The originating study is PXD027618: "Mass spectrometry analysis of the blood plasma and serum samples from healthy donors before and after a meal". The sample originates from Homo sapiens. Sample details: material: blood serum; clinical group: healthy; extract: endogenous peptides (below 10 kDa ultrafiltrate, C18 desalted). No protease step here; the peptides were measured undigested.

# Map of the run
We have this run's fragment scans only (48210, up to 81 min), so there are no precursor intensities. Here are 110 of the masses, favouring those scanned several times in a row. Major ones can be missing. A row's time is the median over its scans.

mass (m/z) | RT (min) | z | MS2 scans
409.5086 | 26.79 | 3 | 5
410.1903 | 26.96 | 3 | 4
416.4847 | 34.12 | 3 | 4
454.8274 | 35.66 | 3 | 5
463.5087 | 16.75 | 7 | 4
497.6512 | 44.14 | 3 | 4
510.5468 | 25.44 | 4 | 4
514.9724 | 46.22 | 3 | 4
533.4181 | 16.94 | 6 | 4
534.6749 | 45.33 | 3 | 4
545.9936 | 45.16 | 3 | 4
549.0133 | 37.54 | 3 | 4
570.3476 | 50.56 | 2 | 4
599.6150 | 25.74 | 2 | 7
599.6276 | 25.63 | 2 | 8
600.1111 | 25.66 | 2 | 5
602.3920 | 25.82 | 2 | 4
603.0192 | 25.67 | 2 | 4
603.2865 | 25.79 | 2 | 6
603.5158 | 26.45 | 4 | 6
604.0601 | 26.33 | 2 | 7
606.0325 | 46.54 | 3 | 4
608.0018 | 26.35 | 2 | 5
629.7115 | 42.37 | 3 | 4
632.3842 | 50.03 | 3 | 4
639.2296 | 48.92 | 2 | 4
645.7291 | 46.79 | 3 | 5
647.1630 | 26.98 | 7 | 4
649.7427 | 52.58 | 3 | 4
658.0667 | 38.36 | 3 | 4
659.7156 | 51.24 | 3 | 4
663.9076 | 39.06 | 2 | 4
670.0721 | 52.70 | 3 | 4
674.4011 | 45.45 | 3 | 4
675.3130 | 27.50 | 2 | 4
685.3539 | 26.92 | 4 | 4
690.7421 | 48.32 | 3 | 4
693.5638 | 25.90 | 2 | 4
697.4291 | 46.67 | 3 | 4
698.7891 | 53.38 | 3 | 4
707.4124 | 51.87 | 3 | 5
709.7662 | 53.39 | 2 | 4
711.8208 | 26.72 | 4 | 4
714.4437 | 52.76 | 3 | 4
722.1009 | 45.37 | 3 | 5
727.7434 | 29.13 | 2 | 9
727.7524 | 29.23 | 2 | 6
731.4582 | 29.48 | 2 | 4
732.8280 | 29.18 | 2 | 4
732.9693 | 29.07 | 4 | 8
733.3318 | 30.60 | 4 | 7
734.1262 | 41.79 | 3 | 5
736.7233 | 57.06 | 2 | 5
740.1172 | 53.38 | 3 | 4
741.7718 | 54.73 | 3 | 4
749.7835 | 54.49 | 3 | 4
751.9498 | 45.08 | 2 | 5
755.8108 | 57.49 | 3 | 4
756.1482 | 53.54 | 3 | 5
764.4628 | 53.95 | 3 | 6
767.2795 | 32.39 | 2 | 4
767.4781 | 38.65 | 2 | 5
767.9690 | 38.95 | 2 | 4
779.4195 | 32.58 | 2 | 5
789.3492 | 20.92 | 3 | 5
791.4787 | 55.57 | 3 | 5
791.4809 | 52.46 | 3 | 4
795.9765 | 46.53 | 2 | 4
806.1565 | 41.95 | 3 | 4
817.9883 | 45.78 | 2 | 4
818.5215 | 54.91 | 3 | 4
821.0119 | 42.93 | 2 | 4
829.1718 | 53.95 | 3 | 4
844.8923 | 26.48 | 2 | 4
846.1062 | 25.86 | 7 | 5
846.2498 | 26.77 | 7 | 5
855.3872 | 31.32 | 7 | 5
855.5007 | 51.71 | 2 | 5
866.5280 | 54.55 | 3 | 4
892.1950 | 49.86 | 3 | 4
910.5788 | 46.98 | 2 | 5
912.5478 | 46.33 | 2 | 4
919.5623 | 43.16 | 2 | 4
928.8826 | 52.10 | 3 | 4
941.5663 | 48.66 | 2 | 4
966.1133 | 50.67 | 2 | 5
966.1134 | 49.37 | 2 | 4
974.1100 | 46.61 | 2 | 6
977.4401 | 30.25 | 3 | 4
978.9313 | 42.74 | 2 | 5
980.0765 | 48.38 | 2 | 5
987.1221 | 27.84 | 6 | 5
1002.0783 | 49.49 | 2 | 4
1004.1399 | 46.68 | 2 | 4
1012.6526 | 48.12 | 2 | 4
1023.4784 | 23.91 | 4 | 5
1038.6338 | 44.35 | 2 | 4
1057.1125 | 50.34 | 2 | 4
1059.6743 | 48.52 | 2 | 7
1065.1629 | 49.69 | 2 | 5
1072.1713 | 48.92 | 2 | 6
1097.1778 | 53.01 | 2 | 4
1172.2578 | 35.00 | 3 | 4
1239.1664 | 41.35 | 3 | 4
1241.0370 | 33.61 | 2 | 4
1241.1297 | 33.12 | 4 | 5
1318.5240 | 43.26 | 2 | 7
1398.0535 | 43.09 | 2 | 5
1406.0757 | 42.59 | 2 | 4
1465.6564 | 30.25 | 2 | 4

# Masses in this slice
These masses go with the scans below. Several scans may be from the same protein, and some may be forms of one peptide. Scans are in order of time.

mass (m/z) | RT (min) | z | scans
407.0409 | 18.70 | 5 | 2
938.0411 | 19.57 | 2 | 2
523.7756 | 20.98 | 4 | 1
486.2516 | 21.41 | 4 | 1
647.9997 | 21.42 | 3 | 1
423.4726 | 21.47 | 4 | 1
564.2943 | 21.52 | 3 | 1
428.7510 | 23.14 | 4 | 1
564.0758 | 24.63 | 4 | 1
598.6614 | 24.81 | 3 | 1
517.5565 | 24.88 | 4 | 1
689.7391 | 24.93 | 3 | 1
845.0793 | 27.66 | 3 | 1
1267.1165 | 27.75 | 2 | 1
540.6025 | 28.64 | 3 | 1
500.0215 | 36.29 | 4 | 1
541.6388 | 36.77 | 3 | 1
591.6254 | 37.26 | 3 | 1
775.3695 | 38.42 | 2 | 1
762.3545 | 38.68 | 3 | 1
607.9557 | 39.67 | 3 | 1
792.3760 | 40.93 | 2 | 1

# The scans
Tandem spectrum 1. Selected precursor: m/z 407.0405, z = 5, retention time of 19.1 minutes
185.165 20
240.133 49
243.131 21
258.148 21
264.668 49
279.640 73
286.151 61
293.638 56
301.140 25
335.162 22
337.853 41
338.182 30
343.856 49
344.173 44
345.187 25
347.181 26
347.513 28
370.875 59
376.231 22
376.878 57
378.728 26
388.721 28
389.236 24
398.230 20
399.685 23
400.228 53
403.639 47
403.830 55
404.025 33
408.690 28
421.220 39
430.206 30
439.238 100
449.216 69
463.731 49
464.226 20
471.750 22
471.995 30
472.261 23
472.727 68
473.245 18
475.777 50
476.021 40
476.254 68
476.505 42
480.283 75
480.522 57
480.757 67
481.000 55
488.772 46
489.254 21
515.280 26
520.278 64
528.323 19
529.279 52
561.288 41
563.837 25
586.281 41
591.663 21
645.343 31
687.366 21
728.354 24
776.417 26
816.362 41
Proposed sequence: RKDKTLLRDEKKMEKL
Confidence: 90%
Source protein: Talin-1 (TLN1, Q9Y490)
Ion assignments: 520.28 y4, 400.23 b3, 264.67 b4++, 403.64 precursor-NH3^5, 563.84 b9++, 389.24 y3, 376.23 b9+++, 528.32 b4

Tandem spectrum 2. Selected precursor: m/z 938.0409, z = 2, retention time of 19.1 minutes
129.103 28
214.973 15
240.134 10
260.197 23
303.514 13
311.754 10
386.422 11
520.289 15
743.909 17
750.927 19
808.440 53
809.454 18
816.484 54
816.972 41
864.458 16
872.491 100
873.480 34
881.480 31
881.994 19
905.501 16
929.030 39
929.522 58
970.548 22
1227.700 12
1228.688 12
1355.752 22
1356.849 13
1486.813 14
Proposed sequence: KDKTLLRDEKKMEKL
Confidence: 99%
Source protein: Talin-1 (TLN1, Q9Y490)
Ion assignments: 872.49 b14++, 929.52 precursor-NH3++, 816.48 y13++, 808.44 b13++, 929.03 precursor-H2O++, 260.20 y2, 743.91 y12-NH3++, 905.50 y7, 520.29 y4, 1486.81 b12, 1227.70 b10

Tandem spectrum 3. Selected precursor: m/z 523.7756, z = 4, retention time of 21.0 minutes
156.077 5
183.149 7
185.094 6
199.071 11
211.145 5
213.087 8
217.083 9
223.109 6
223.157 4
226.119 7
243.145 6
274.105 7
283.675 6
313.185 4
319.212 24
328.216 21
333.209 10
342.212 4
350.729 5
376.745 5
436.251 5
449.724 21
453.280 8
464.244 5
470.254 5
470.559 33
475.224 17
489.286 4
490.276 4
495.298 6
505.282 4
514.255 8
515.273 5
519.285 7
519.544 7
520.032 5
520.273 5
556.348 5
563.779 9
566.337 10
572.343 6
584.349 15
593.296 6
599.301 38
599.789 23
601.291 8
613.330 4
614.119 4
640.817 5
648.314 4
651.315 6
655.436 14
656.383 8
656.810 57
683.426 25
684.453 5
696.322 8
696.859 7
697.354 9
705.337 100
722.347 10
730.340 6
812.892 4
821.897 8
Proposed sequence: EVRKAVPDAVESRYSRTE
Confidence: 90%
Source protein: Platelet endothelial cell adhesion molecule (PECAM1, P16284)
Ion assignments: 705.34 y12++, 656.81 y11++, 599.30 y10++, 470.56 y12+++, 683.43 b6, 449.72 y7++, 475.22 y4-NH3, 584.35 b5, 199.07 internal ES-H2O, 566.34 b5-H2O, 333.21 b6-H2O++, 217.08 internal ES, 563.78 y9++, 696.32 y12-H2O++, 213.09 internal PD, 283.68 b5-H2O++, 495.30 b4-H2O, 185.09 internal PD-CO, 342.21 b6++

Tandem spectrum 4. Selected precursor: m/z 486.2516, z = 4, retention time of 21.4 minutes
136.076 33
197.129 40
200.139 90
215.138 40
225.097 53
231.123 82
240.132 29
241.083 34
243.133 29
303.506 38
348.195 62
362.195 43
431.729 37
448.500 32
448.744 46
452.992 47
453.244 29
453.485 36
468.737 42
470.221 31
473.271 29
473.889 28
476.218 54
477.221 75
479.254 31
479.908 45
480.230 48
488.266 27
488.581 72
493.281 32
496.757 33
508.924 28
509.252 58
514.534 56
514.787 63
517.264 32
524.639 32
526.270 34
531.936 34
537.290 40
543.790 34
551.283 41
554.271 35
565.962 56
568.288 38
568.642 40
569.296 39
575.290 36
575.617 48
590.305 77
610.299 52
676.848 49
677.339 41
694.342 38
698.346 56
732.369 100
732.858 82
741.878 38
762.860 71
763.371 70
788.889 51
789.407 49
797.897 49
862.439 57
Proposed sequence: AKHSGEISERKEIEELS
Confidence: 99%
Source protein: B-cell scaffold protein with ankyrin repeats (BANK1, Q8NDB2)
Ion assignments: 200.14 b2, 590.31 y5, 477.22 y4, 862.44 b15++, 610.30 b6, 789.41 b14-NH3++, 676.85 b12++, 797.90 b14++, 362.20 b7++, 575.29 b15+++, 470.22 b9++

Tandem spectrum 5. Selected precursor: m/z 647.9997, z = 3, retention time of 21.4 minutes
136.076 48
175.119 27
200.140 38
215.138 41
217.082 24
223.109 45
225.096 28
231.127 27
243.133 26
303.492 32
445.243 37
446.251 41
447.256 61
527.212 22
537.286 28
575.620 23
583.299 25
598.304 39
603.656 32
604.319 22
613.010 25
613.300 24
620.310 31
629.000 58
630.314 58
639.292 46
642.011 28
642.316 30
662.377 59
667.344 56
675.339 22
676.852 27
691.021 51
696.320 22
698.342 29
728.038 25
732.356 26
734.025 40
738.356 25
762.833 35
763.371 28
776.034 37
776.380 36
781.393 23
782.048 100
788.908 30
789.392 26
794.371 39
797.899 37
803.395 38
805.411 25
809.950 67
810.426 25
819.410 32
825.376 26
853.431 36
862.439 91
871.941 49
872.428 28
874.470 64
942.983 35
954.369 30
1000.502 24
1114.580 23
The same neutral mass as scan 4, at another charge and at about the same time. The peaks in common include scan 4's b2, b12++, b14++ and b15++.
Proposed sequence: AKHSGEISERKEIEELS
Confidence: 90%
Source protein: B-cell scaffold protein with ankyrin repeats (BANK1, Q8NDB2)
Ion assignments: 862.44 b15++, 871.94 y15++, 200.14 b2, 803.40 y14++, 797.90 b14++, 853.43 b15-H2O++, 642.32 precursor-NH3+++, 788.91 b14-H2O++, 642.01 precursor-H2O+++, 676.85 b12++, 789.39 b14-NH3++, 810.43 b8, 1114.58 y9-H2O

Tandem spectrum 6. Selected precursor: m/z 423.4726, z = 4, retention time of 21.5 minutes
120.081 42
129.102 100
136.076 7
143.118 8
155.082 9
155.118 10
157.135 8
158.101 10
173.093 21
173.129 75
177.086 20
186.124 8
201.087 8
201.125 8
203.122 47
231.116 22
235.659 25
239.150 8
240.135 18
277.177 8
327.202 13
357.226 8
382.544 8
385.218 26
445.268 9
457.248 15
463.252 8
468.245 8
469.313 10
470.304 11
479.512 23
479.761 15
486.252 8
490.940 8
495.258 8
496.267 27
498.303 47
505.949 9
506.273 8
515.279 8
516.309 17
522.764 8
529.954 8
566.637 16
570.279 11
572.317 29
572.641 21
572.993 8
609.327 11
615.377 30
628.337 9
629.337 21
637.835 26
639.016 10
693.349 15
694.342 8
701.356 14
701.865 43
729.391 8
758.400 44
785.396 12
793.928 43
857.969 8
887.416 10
Proposed sequence: VRELMEEKKEEITG
Confidence: 99%
Source protein: Talin-1 (TLN1, Q9Y490)
Ion assignments: 498.30 b4, 758.40 b6, 120.08 b2-NH3++, 572.32 b9++, 385.22 b3, 629.34 b5, 177.09 y2, 701.36 b11++, 470.30 a4, 887.42 b7, 239.15 b2-NH3, 357.23 a3, 515.28 internal EEKK, 522.76 y9-H2O++

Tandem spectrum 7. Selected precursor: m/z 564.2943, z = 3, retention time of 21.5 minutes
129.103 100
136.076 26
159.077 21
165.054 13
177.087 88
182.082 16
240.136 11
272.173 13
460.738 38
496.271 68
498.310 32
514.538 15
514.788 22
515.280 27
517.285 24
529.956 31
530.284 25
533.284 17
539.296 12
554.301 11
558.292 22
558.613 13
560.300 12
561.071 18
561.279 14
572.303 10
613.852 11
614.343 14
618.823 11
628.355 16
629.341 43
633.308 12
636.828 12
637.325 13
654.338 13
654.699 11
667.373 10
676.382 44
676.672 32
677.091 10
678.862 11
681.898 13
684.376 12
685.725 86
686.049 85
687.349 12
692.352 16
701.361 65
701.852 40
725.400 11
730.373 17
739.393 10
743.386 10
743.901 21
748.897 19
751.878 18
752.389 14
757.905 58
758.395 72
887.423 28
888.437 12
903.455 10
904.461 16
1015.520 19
Same neutral mass as scan 6, at another charge and at about the same time. Recurring here: scan 6's b4, b5, b6, b7, b9++, b11++ and y2.
Proposed sequence: VRELMEEKKEEITG
Confidence: 99%
Source protein: Talin-1 (TLN1, Q9Y490)
Ion assignments: 177.09 y2, 758.40 b6, 701.36 b11++, 757.91 b12++, 629.34 b5, 498.31 b4, 887.42 b7, 515.28 internal EEKK, 558.29 precursor-H2O+++, 159.08 y2-H2O, 748.90 b12-H2O++, 1015.52 b8, 692.35 b11-H2O++, 558.61 precursor-NH3+++, 637.33 b10++ 13C, 636.83 b10++, 572.30 b9++

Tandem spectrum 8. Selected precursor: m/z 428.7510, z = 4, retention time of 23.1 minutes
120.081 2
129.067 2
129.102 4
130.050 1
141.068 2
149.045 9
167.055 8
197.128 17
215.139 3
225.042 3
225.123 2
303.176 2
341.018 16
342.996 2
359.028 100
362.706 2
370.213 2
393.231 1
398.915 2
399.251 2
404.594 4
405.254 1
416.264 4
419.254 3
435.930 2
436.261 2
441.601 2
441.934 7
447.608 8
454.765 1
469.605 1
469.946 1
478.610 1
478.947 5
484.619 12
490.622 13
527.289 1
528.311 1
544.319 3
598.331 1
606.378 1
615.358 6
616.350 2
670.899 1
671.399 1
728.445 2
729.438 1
Proposed sequence: ELEEARKKLAQIRQ
Confidence: 99%
Source protein: Talin-1 (TLN1, Q9Y490) (or a close relative)
Ion assignments: 490.62 y12+++, 447.61 y11+++, 615.36 y5, 416.26 y3, 404.59 y10+++, 544.32 y4, 215.14 a2, 728.45 y6, 303.18 y2, 225.12 b2-H2O, 528.31 y13+++, 130.05 y1-NH3, 671.40 y11++ 13C, 527.29 y4-NH3, 606.38 y10++, 598.33 y5-NH3, 670.90 y11++

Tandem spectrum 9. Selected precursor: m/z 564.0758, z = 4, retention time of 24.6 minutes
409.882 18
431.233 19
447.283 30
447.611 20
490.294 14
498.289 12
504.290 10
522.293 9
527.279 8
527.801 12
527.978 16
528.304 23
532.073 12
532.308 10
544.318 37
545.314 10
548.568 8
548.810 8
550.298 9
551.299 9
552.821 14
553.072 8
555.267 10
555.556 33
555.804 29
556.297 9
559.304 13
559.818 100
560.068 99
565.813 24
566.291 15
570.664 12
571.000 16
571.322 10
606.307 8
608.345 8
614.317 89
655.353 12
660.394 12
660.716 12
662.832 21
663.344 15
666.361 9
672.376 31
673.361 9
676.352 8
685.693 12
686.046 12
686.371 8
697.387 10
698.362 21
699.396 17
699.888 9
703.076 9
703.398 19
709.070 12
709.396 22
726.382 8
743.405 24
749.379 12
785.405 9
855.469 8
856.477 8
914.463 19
Proposed sequence: KERELEEARKKLAQIRQQ
Confidence: 99%
Source protein: Talin-1 (TLN1, Q9Y490) (or a close relative)
Ion assignments: 559.82 precursor-NH3++++, 560.07 precursor-NH3++++ 13C, 544.32 y4, 672.38 y5, 447.28 y11+++, 743.41 y6, 431.23 y3, 914.46 b7, 699.40 b11++, 571.00 y14+++, 527.98 b13+++, 490.29 y12+++, 660.39 b16+++, 655.35 y5-NH3, 570.66 b14+++, 709.07 y17+++, 504.29 b12+++, 785.41 b6, 703.08 b17+++, 726.38 y6-NH3, 608.35 b15+++

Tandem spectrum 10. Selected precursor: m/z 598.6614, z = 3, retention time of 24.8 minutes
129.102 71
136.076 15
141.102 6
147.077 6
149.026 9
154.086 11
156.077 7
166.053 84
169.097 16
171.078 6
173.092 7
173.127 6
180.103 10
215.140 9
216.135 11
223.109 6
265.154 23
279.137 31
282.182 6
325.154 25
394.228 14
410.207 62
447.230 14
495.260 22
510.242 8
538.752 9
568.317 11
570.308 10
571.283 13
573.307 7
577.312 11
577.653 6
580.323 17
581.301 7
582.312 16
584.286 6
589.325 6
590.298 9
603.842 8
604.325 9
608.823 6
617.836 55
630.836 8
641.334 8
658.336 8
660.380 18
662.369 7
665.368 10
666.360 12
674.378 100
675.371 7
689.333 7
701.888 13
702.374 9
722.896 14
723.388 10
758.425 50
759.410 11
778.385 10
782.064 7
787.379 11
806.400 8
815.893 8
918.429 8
Proposed sequence: NRVGKVEHGSVALPAIM[Oxidation]
Confidence: 90%
Source protein: Talin-1 (TLN1, Q9Y490)
Ion assignments: 674.38 b13++, 166.05 y1, 617.84 b12++, 758.43 b15++, 279.14 y2, 582.31 b11++, 169.10 internal PA, 447.23 y4, 722.90 b14++, 665.37 b13-H2O++, 215.14 y2-CH4SO, 675.37 y13-H2O++, 573.31 b11-H2O++, 282.18 internal ALP, 608.82 b12-H2O++, 141.10 internal PA-CO

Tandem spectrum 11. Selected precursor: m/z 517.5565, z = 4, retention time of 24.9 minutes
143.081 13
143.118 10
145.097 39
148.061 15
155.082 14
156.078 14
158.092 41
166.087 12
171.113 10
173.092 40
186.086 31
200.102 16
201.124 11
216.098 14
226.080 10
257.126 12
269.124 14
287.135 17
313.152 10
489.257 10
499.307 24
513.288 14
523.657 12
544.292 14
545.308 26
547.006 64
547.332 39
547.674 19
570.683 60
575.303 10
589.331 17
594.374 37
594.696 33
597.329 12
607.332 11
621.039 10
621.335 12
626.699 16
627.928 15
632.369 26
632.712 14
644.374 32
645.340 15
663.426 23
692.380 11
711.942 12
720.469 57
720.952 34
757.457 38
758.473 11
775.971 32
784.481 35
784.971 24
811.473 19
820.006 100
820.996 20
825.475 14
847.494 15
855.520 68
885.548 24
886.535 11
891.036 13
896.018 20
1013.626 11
Proposed sequence: ATNAAAQNAIKKKLVQRLE
Confidence: 99%
Source protein: Talin-1 (TLN1, Q9Y490)
Ion assignments: 820.01 y14++, 855.52 y15++, 547.01 y14+++, 570.68 y15+++, 720.47 y12++, 158.09 internal NA-CO, 173.09 b2, 145.10 a2, 757.46 y6, 594.37 y16+++, 784.48 y13++, 644.37 y5, 775.97 y13-NH3++, 186.09 internal NA, 545.31 y4, 632.37 y17+++, 885.55 y7, 663.43 y11++, 287.14 b3, 200.10 internal AQ, 148.06 y1, 627.93 y10++, 216.10 internal TN, 269.12 b3-H2O, 155.08 b2-H2O, 891.04 y16++, 143.08 internal AA, 257.13 internal NAA, 711.94 y12-NH3++

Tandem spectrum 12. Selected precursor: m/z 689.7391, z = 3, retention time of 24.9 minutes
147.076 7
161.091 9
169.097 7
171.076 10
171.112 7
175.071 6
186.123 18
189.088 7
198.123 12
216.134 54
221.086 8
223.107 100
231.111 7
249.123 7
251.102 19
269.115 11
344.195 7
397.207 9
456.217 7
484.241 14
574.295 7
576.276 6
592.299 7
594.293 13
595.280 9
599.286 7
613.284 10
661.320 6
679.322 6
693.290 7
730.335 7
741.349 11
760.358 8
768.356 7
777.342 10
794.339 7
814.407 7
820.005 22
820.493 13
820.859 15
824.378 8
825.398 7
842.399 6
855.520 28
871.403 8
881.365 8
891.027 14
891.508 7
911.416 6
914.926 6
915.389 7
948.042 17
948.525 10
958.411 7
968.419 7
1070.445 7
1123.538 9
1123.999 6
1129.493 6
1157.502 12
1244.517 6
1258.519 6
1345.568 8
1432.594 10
Same neutral mass as scan 11, at another charge and at about the same time. Shared peaks include scan 11's y14++, y15++ and y16++.
Proposed sequence: ATNAAAQNAIKKKLVQRLE
Confidence: 60%
Could also be: other, probability 40%
Source protein: Talin-1 (TLN1, Q9Y490), if the peptide is right
Ion assignments: 855.52 y15++, 820.01 y14++, 891.03 y16++

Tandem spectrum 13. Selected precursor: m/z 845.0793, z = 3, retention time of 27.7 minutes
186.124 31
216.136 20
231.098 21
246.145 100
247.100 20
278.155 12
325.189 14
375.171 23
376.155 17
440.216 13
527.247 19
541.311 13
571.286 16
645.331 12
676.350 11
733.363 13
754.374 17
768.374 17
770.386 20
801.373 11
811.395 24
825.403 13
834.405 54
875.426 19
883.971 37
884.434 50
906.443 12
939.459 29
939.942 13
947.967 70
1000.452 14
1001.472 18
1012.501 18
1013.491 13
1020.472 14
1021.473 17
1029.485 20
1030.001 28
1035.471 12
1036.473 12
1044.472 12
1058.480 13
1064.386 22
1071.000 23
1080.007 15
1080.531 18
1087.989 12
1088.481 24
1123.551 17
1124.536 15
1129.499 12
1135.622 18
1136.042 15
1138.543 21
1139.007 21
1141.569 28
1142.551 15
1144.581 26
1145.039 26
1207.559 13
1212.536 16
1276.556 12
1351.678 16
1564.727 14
Proposed sequence: AMKPINDNKEPLNSDVQYTEVQ
Confidence: 99%
Source protein: Platelet endothelial cell adhesion molecule (PECAM1, P16284)
Ion assignments: 246.15 y2, 947.97 b17++, 834.41 b15++, 884.43 b8, 939.46 b17-NH3++, 1141.57 b10, 1071.00 b19-H2O++, 231.10 internal TE, 1029.49 b18++, 770.39 b7, 875.43 b16-NH3++, 527.25 internal PLNSD, 768.37 b14-NH3++, 1123.55 b10-H2O, 1351.68 b12, 571.29 b10++, 1080.01 b19++, 1136.04 b20-NH3++, 1124.54 b10-NH3, 325.19 internal PIN, 733.36 b13++, 440.22 internal PIND, 939.94 y16++, 825.40 y14++, 541.31 b5, 676.35 b12++

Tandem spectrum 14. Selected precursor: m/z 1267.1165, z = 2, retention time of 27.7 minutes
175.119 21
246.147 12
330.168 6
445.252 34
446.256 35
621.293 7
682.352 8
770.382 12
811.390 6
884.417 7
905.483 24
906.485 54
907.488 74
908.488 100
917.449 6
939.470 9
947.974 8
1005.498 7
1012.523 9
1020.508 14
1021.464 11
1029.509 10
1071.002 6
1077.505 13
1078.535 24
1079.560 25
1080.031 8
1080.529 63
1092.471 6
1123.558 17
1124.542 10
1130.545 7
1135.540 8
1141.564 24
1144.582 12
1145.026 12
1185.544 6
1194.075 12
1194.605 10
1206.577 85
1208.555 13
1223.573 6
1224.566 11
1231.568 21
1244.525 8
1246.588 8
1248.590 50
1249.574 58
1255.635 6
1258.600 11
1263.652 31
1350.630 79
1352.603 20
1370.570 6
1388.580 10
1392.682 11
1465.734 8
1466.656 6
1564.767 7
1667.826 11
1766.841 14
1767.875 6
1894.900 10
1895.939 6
Same neutral mass as scan 13, in a different charge state and at about the same time. Shared peaks include scan 13's b7, b8, b10, b17++, b19++ and y2.
Proposed sequence: AMKPINDNKEPLNSDVQYTEVQ
Confidence: 99%
Source protein: Platelet endothelial cell adhesion molecule (PECAM1, P16284)
Ion assignments: 1141.56 b10, 1123.56 b10-H2O, 1020.51 b18-H2O++, 1766.84 b16, 1194.08 b21++, 770.38 b7, 246.15 y2, 1392.68 y12, 1667.83 b15, 1258.60 precursor-NH3++, 1029.51 b18++, 1894.90 b17, 1124.54 b10-NH3, 1012.52 b9, 939.47 b17-NH3++, 947.97 b17++, 1135.54 b20-H2O++, 1080.03 b19++, 1465.73 b13, 621.29 y5-H2O, 884.42 b8, 1071.00 b19-H2O++, 1185.54 b21-NH3++

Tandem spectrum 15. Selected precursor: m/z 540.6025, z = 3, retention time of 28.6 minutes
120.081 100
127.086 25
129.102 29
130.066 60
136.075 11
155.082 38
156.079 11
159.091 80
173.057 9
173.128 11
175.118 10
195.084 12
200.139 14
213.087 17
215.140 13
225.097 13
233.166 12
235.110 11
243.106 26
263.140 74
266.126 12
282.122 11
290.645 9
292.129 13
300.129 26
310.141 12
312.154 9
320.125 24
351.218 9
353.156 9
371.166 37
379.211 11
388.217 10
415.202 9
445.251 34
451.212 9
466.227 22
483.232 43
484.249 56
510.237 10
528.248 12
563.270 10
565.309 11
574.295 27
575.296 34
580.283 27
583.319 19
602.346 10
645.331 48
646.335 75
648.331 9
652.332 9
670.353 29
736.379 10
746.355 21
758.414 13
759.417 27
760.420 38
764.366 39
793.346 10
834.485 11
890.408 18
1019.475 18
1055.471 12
Proposed sequence: NPRDPPSWSVLAGHS
Confidence: 99%
Source protein: Talin-1 (TLN1, Q9Y490)
Ion assignments: 159.09 imm. W, 484.25 y5, 483.23 b4, 764.37 b7, 371.17 y4, 670.35 y7, 580.28 b5, 243.11 y2, 300.13 y3, 746.36 b7-H2O, 583.32 y6, 1019.48 b9-H2O, 225.10 y2-H2O, 310.14 internal DPP, 266.13 internal AGH, 565.31 y6-H2O, 282.12 y3-H2O, 510.24 b9-H2O++, 290.65 b5++, 353.16 y4-H2O, 652.33 y7-H2O

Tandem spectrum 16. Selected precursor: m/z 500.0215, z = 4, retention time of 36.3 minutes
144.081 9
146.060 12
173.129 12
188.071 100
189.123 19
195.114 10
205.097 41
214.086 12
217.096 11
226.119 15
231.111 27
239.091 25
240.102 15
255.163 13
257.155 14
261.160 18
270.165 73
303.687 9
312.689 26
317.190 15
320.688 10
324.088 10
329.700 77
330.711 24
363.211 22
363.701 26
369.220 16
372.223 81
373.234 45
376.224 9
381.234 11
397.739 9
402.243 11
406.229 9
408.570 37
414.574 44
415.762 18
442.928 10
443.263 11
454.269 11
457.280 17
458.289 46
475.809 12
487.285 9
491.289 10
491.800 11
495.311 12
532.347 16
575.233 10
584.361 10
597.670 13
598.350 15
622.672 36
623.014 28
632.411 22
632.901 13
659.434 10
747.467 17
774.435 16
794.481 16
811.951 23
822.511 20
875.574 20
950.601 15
Proposed sequence: MDKDDESLIKYKKTLLG
Confidence: 90%
Source protein: Rho GDP-dissociation inhibitor 2 (ARHGDIB, P52566)
Ion assignments: 622.67 y16+++, 811.95 y14++, 632.41 y11++, 822.51 y7, 189.12 y2, 532.35 y9++, 950.60 y8, 475.81 y8++, 659.43 y6

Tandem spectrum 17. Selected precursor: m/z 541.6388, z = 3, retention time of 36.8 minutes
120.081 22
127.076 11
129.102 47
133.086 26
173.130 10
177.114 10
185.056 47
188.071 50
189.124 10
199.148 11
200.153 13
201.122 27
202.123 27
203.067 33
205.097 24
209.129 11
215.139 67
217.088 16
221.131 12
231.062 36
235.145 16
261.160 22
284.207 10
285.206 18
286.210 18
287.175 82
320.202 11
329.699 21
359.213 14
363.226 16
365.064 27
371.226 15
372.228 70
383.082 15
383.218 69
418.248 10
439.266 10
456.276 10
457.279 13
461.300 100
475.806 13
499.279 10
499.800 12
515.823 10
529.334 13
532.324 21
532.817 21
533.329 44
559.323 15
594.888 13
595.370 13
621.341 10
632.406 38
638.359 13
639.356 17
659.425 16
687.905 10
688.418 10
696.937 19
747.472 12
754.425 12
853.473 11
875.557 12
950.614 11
Against scan 16, the neutral mass is about 374.16 Da lighter. Recurring here: scan 16's y2, y8, y8++ and y11++.
Proposed sequence: DDESLIKYKKTLLG
Confidence: 90%
Source protein: Rho GDP-dissociation inhibitor 2 (ARHGDIB, P52566)
Ion assignments: 632.41 y11++, 231.06 b2, 203.07 a2, 475.81 y8++, 950.61 y8, 189.12 y2, 688.42 y12-NH3++

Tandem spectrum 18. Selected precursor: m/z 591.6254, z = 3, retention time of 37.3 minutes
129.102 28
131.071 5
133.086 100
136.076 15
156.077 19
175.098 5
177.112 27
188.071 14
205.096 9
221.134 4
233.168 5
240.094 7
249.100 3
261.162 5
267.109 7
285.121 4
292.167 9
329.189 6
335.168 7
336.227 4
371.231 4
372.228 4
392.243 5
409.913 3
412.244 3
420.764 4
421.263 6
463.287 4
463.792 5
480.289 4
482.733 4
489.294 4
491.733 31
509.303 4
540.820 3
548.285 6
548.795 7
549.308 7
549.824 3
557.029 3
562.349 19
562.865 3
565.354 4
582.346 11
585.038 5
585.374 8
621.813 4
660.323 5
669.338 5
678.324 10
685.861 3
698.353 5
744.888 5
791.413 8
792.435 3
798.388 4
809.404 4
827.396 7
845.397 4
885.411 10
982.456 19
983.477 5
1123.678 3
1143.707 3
Proposed sequence: [Gln->pyro-Glu]-QQYKFLPSELRDEH
Confidence: 99%
Source protein: Talin-1 (TLN1, Q9Y490)
Ion assignments: 491.73 y8++, 982.46 y8, 156.08 y1, 136.08 imm. Y, 678.32 b5, 885.41 y7, 791.41 b6, 240.09 b2, 335.17 y5++, 267.11 y2-H2O, 548.29 y9++, 698.35 internal PSELRD, 660.32 b5-H2O, 669.34 y5, 744.89 b12++, 285.12 y2, 621.81 y10++, 798.39 y6, 482.73 y8-H2O++, 809.40 b13++, 685.86 y11++

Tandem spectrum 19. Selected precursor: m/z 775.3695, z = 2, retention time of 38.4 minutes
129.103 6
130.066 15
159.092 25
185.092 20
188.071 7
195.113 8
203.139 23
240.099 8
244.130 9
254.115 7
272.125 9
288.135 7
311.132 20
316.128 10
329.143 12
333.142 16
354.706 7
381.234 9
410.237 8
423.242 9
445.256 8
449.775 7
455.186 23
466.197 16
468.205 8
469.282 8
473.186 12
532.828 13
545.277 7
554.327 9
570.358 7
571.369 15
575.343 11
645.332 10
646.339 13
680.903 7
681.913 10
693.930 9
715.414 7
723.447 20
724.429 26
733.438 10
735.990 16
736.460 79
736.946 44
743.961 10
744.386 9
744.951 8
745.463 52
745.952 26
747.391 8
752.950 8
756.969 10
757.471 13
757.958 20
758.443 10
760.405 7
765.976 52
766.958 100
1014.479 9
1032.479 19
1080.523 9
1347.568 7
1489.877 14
Proposed sequence: [Acetyl]-AASGSGMAQKTWELA
Confidence: 90%
Source protein: COP9 signalosome complex subunit 5 (COPS5, Q92905)
Ion assignments: 159.09 imm. W, 455.19 b6-H2O, 203.14 y2, 185.09 b2, 311.13 b4-H2O, 1032.48 b11, 329.14 b4, 244.13 a3, 272.13 b3, 254.12 b3-H2O

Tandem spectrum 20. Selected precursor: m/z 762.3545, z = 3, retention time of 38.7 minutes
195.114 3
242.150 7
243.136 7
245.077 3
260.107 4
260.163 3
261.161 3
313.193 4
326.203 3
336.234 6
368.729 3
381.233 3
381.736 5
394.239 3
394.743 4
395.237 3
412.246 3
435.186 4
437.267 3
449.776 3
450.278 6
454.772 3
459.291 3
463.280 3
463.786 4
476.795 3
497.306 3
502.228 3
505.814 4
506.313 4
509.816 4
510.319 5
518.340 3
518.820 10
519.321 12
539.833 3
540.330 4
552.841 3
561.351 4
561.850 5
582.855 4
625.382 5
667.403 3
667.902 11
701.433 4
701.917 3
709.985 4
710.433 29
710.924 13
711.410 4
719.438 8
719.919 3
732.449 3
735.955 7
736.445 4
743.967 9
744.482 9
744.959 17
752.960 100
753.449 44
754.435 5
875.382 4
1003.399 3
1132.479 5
Proposed sequence: FGLEGDEESTMLEDSVSPKKS
Confidence: 60%
Could also be: other, probability 40%
Source protein: Talin-1 (TLN1, Q9Y490), if the peptide is right
Ion assignments: 459.29 y4

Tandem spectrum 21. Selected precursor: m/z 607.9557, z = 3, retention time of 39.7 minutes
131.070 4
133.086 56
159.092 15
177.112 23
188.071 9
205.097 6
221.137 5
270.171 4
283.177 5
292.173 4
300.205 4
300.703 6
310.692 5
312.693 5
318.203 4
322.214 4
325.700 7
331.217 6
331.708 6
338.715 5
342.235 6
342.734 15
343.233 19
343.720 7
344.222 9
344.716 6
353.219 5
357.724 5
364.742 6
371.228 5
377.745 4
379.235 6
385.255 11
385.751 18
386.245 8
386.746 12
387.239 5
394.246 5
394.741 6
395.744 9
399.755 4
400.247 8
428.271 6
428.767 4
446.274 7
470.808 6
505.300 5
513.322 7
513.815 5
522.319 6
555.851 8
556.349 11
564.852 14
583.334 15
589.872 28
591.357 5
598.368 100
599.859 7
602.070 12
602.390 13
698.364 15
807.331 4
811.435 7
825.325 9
Proposed sequence: HTDDELNWLDHGRTL
Confidence: 90%
Source protein: Talin-1 (TLN1, Q9Y490)
Ion assignments: 159.09 imm. W, 583.33 y5, 698.36 y6, 825.33 b7, 811.44 y7, 446.27 y4, 292.17 y5++, 807.33 b7-H2O

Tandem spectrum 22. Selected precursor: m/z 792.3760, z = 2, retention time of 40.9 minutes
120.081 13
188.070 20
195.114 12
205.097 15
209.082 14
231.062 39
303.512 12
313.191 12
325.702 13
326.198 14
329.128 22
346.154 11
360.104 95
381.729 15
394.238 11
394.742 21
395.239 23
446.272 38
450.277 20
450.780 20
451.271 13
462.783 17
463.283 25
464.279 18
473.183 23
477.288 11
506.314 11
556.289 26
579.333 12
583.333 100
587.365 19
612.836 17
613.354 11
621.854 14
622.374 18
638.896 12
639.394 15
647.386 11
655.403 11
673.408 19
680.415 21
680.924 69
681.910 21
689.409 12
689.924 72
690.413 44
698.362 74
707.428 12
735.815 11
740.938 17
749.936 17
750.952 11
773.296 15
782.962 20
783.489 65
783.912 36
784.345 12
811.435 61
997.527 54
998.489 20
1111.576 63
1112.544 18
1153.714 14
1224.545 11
Relative to scan 21, the neutral mass is about 238.11 Da lighter. Shared peaks include scan 21's y4, y5, y6 and y7.
Proposed sequence: DDELNWLDHGRTL
Confidence: 99%
Source protein: Talin-1 (TLN1, Q9Y490)
Ion assignments: 583.33 y5, 360.10 b3, 698.36 y6, 1111.58 y9, 811.44 y7, 997.53 y8, 231.06 b2, 446.27 y4, 556.29 y9++, 473.18 b4, 612.84 y10++, 773.30 b6

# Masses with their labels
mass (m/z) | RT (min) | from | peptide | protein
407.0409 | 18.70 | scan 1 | RKDKTLLRDEKKMEKL | TLN1
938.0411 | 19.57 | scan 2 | KDKTLLRDEKKMEKL | TLN1
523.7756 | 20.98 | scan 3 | EVRKAVPDAVESRYSRTE | PECAM1
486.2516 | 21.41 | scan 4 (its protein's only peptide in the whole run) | AKHSGEISERKEIEELS | BANK1 (rests on one peptide)
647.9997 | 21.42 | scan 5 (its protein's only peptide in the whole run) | AKHSGEISERKEIEELS | BANK1 (rests on one peptide)
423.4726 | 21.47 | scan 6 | VRELMEEKKEEITG | TLN1
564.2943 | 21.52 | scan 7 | VRELMEEKKEEITG | TLN1
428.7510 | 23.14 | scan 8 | ELEEARKKLAQIRQ | TLN1 (or a close relative)
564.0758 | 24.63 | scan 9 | KERELEEARKKLAQIRQQ | TLN1 (or a close relative)
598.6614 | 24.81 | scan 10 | NRVGKVEHGSVALPAIM[Oxidation] | TLN1
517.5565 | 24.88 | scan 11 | ATNAAAQNAIKKKLVQRLE | TLN1
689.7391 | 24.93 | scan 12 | ATNAAAQNAIKKKLVQRLE (uncertain) | TLN1, if the peptide is right
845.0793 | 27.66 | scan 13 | AMKPINDNKEPLNSDVQYTEVQ | PECAM1
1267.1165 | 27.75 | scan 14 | AMKPINDNKEPLNSDVQYTEVQ | PECAM1
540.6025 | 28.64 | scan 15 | NPRDPPSWSVLAGHS | TLN1
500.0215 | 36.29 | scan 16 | MDKDDESLIKYKKTLLG | ARHGDIB
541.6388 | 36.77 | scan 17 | DDESLIKYKKTLLG | ARHGDIB
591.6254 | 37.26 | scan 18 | [Gln->pyro-Glu]-QQYKFLPSELRDEH | TLN1
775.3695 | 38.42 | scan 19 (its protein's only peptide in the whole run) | [Acetyl]-AASGSGMAQKTWELA | COPS5 (rests on one peptide)
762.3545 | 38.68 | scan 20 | FGLEGDEESTMLEDSVSPKKS (uncertain) | TLN1, if the peptide is right
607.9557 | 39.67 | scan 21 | HTDDELNWLDHGRTL | TLN1
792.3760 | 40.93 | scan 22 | DDELNWLDHGRTL | TLN1

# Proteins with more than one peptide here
- Scans 1, 2, 6, 7, 8, 9, 10, 11, 15, 18, 21 and 22: 11 peptides of Talin-1 (TLN1, Q9Y490). These scans cover residues 130-143, 146-161, 166-180, 437-453, 900-918, 1623-1637 and 2511-2541 of its 2541 residues. 2 of the peptides could also come from a close relative. Scans 12 and 20 may belong here too.
- Scans 3, 13 and 14: 2 peptides of Platelet endothelial cell adhesion molecule (PECAM1, P16284). These scans cover residues 673-694 and 715-732 of its 738 residues.
- Scans 16 and 17: 2 peptides of Rho GDP-dissociation inhibitor 2 (ARHGDIB, P52566). These scans cover residues 38-54 of its 201 residues.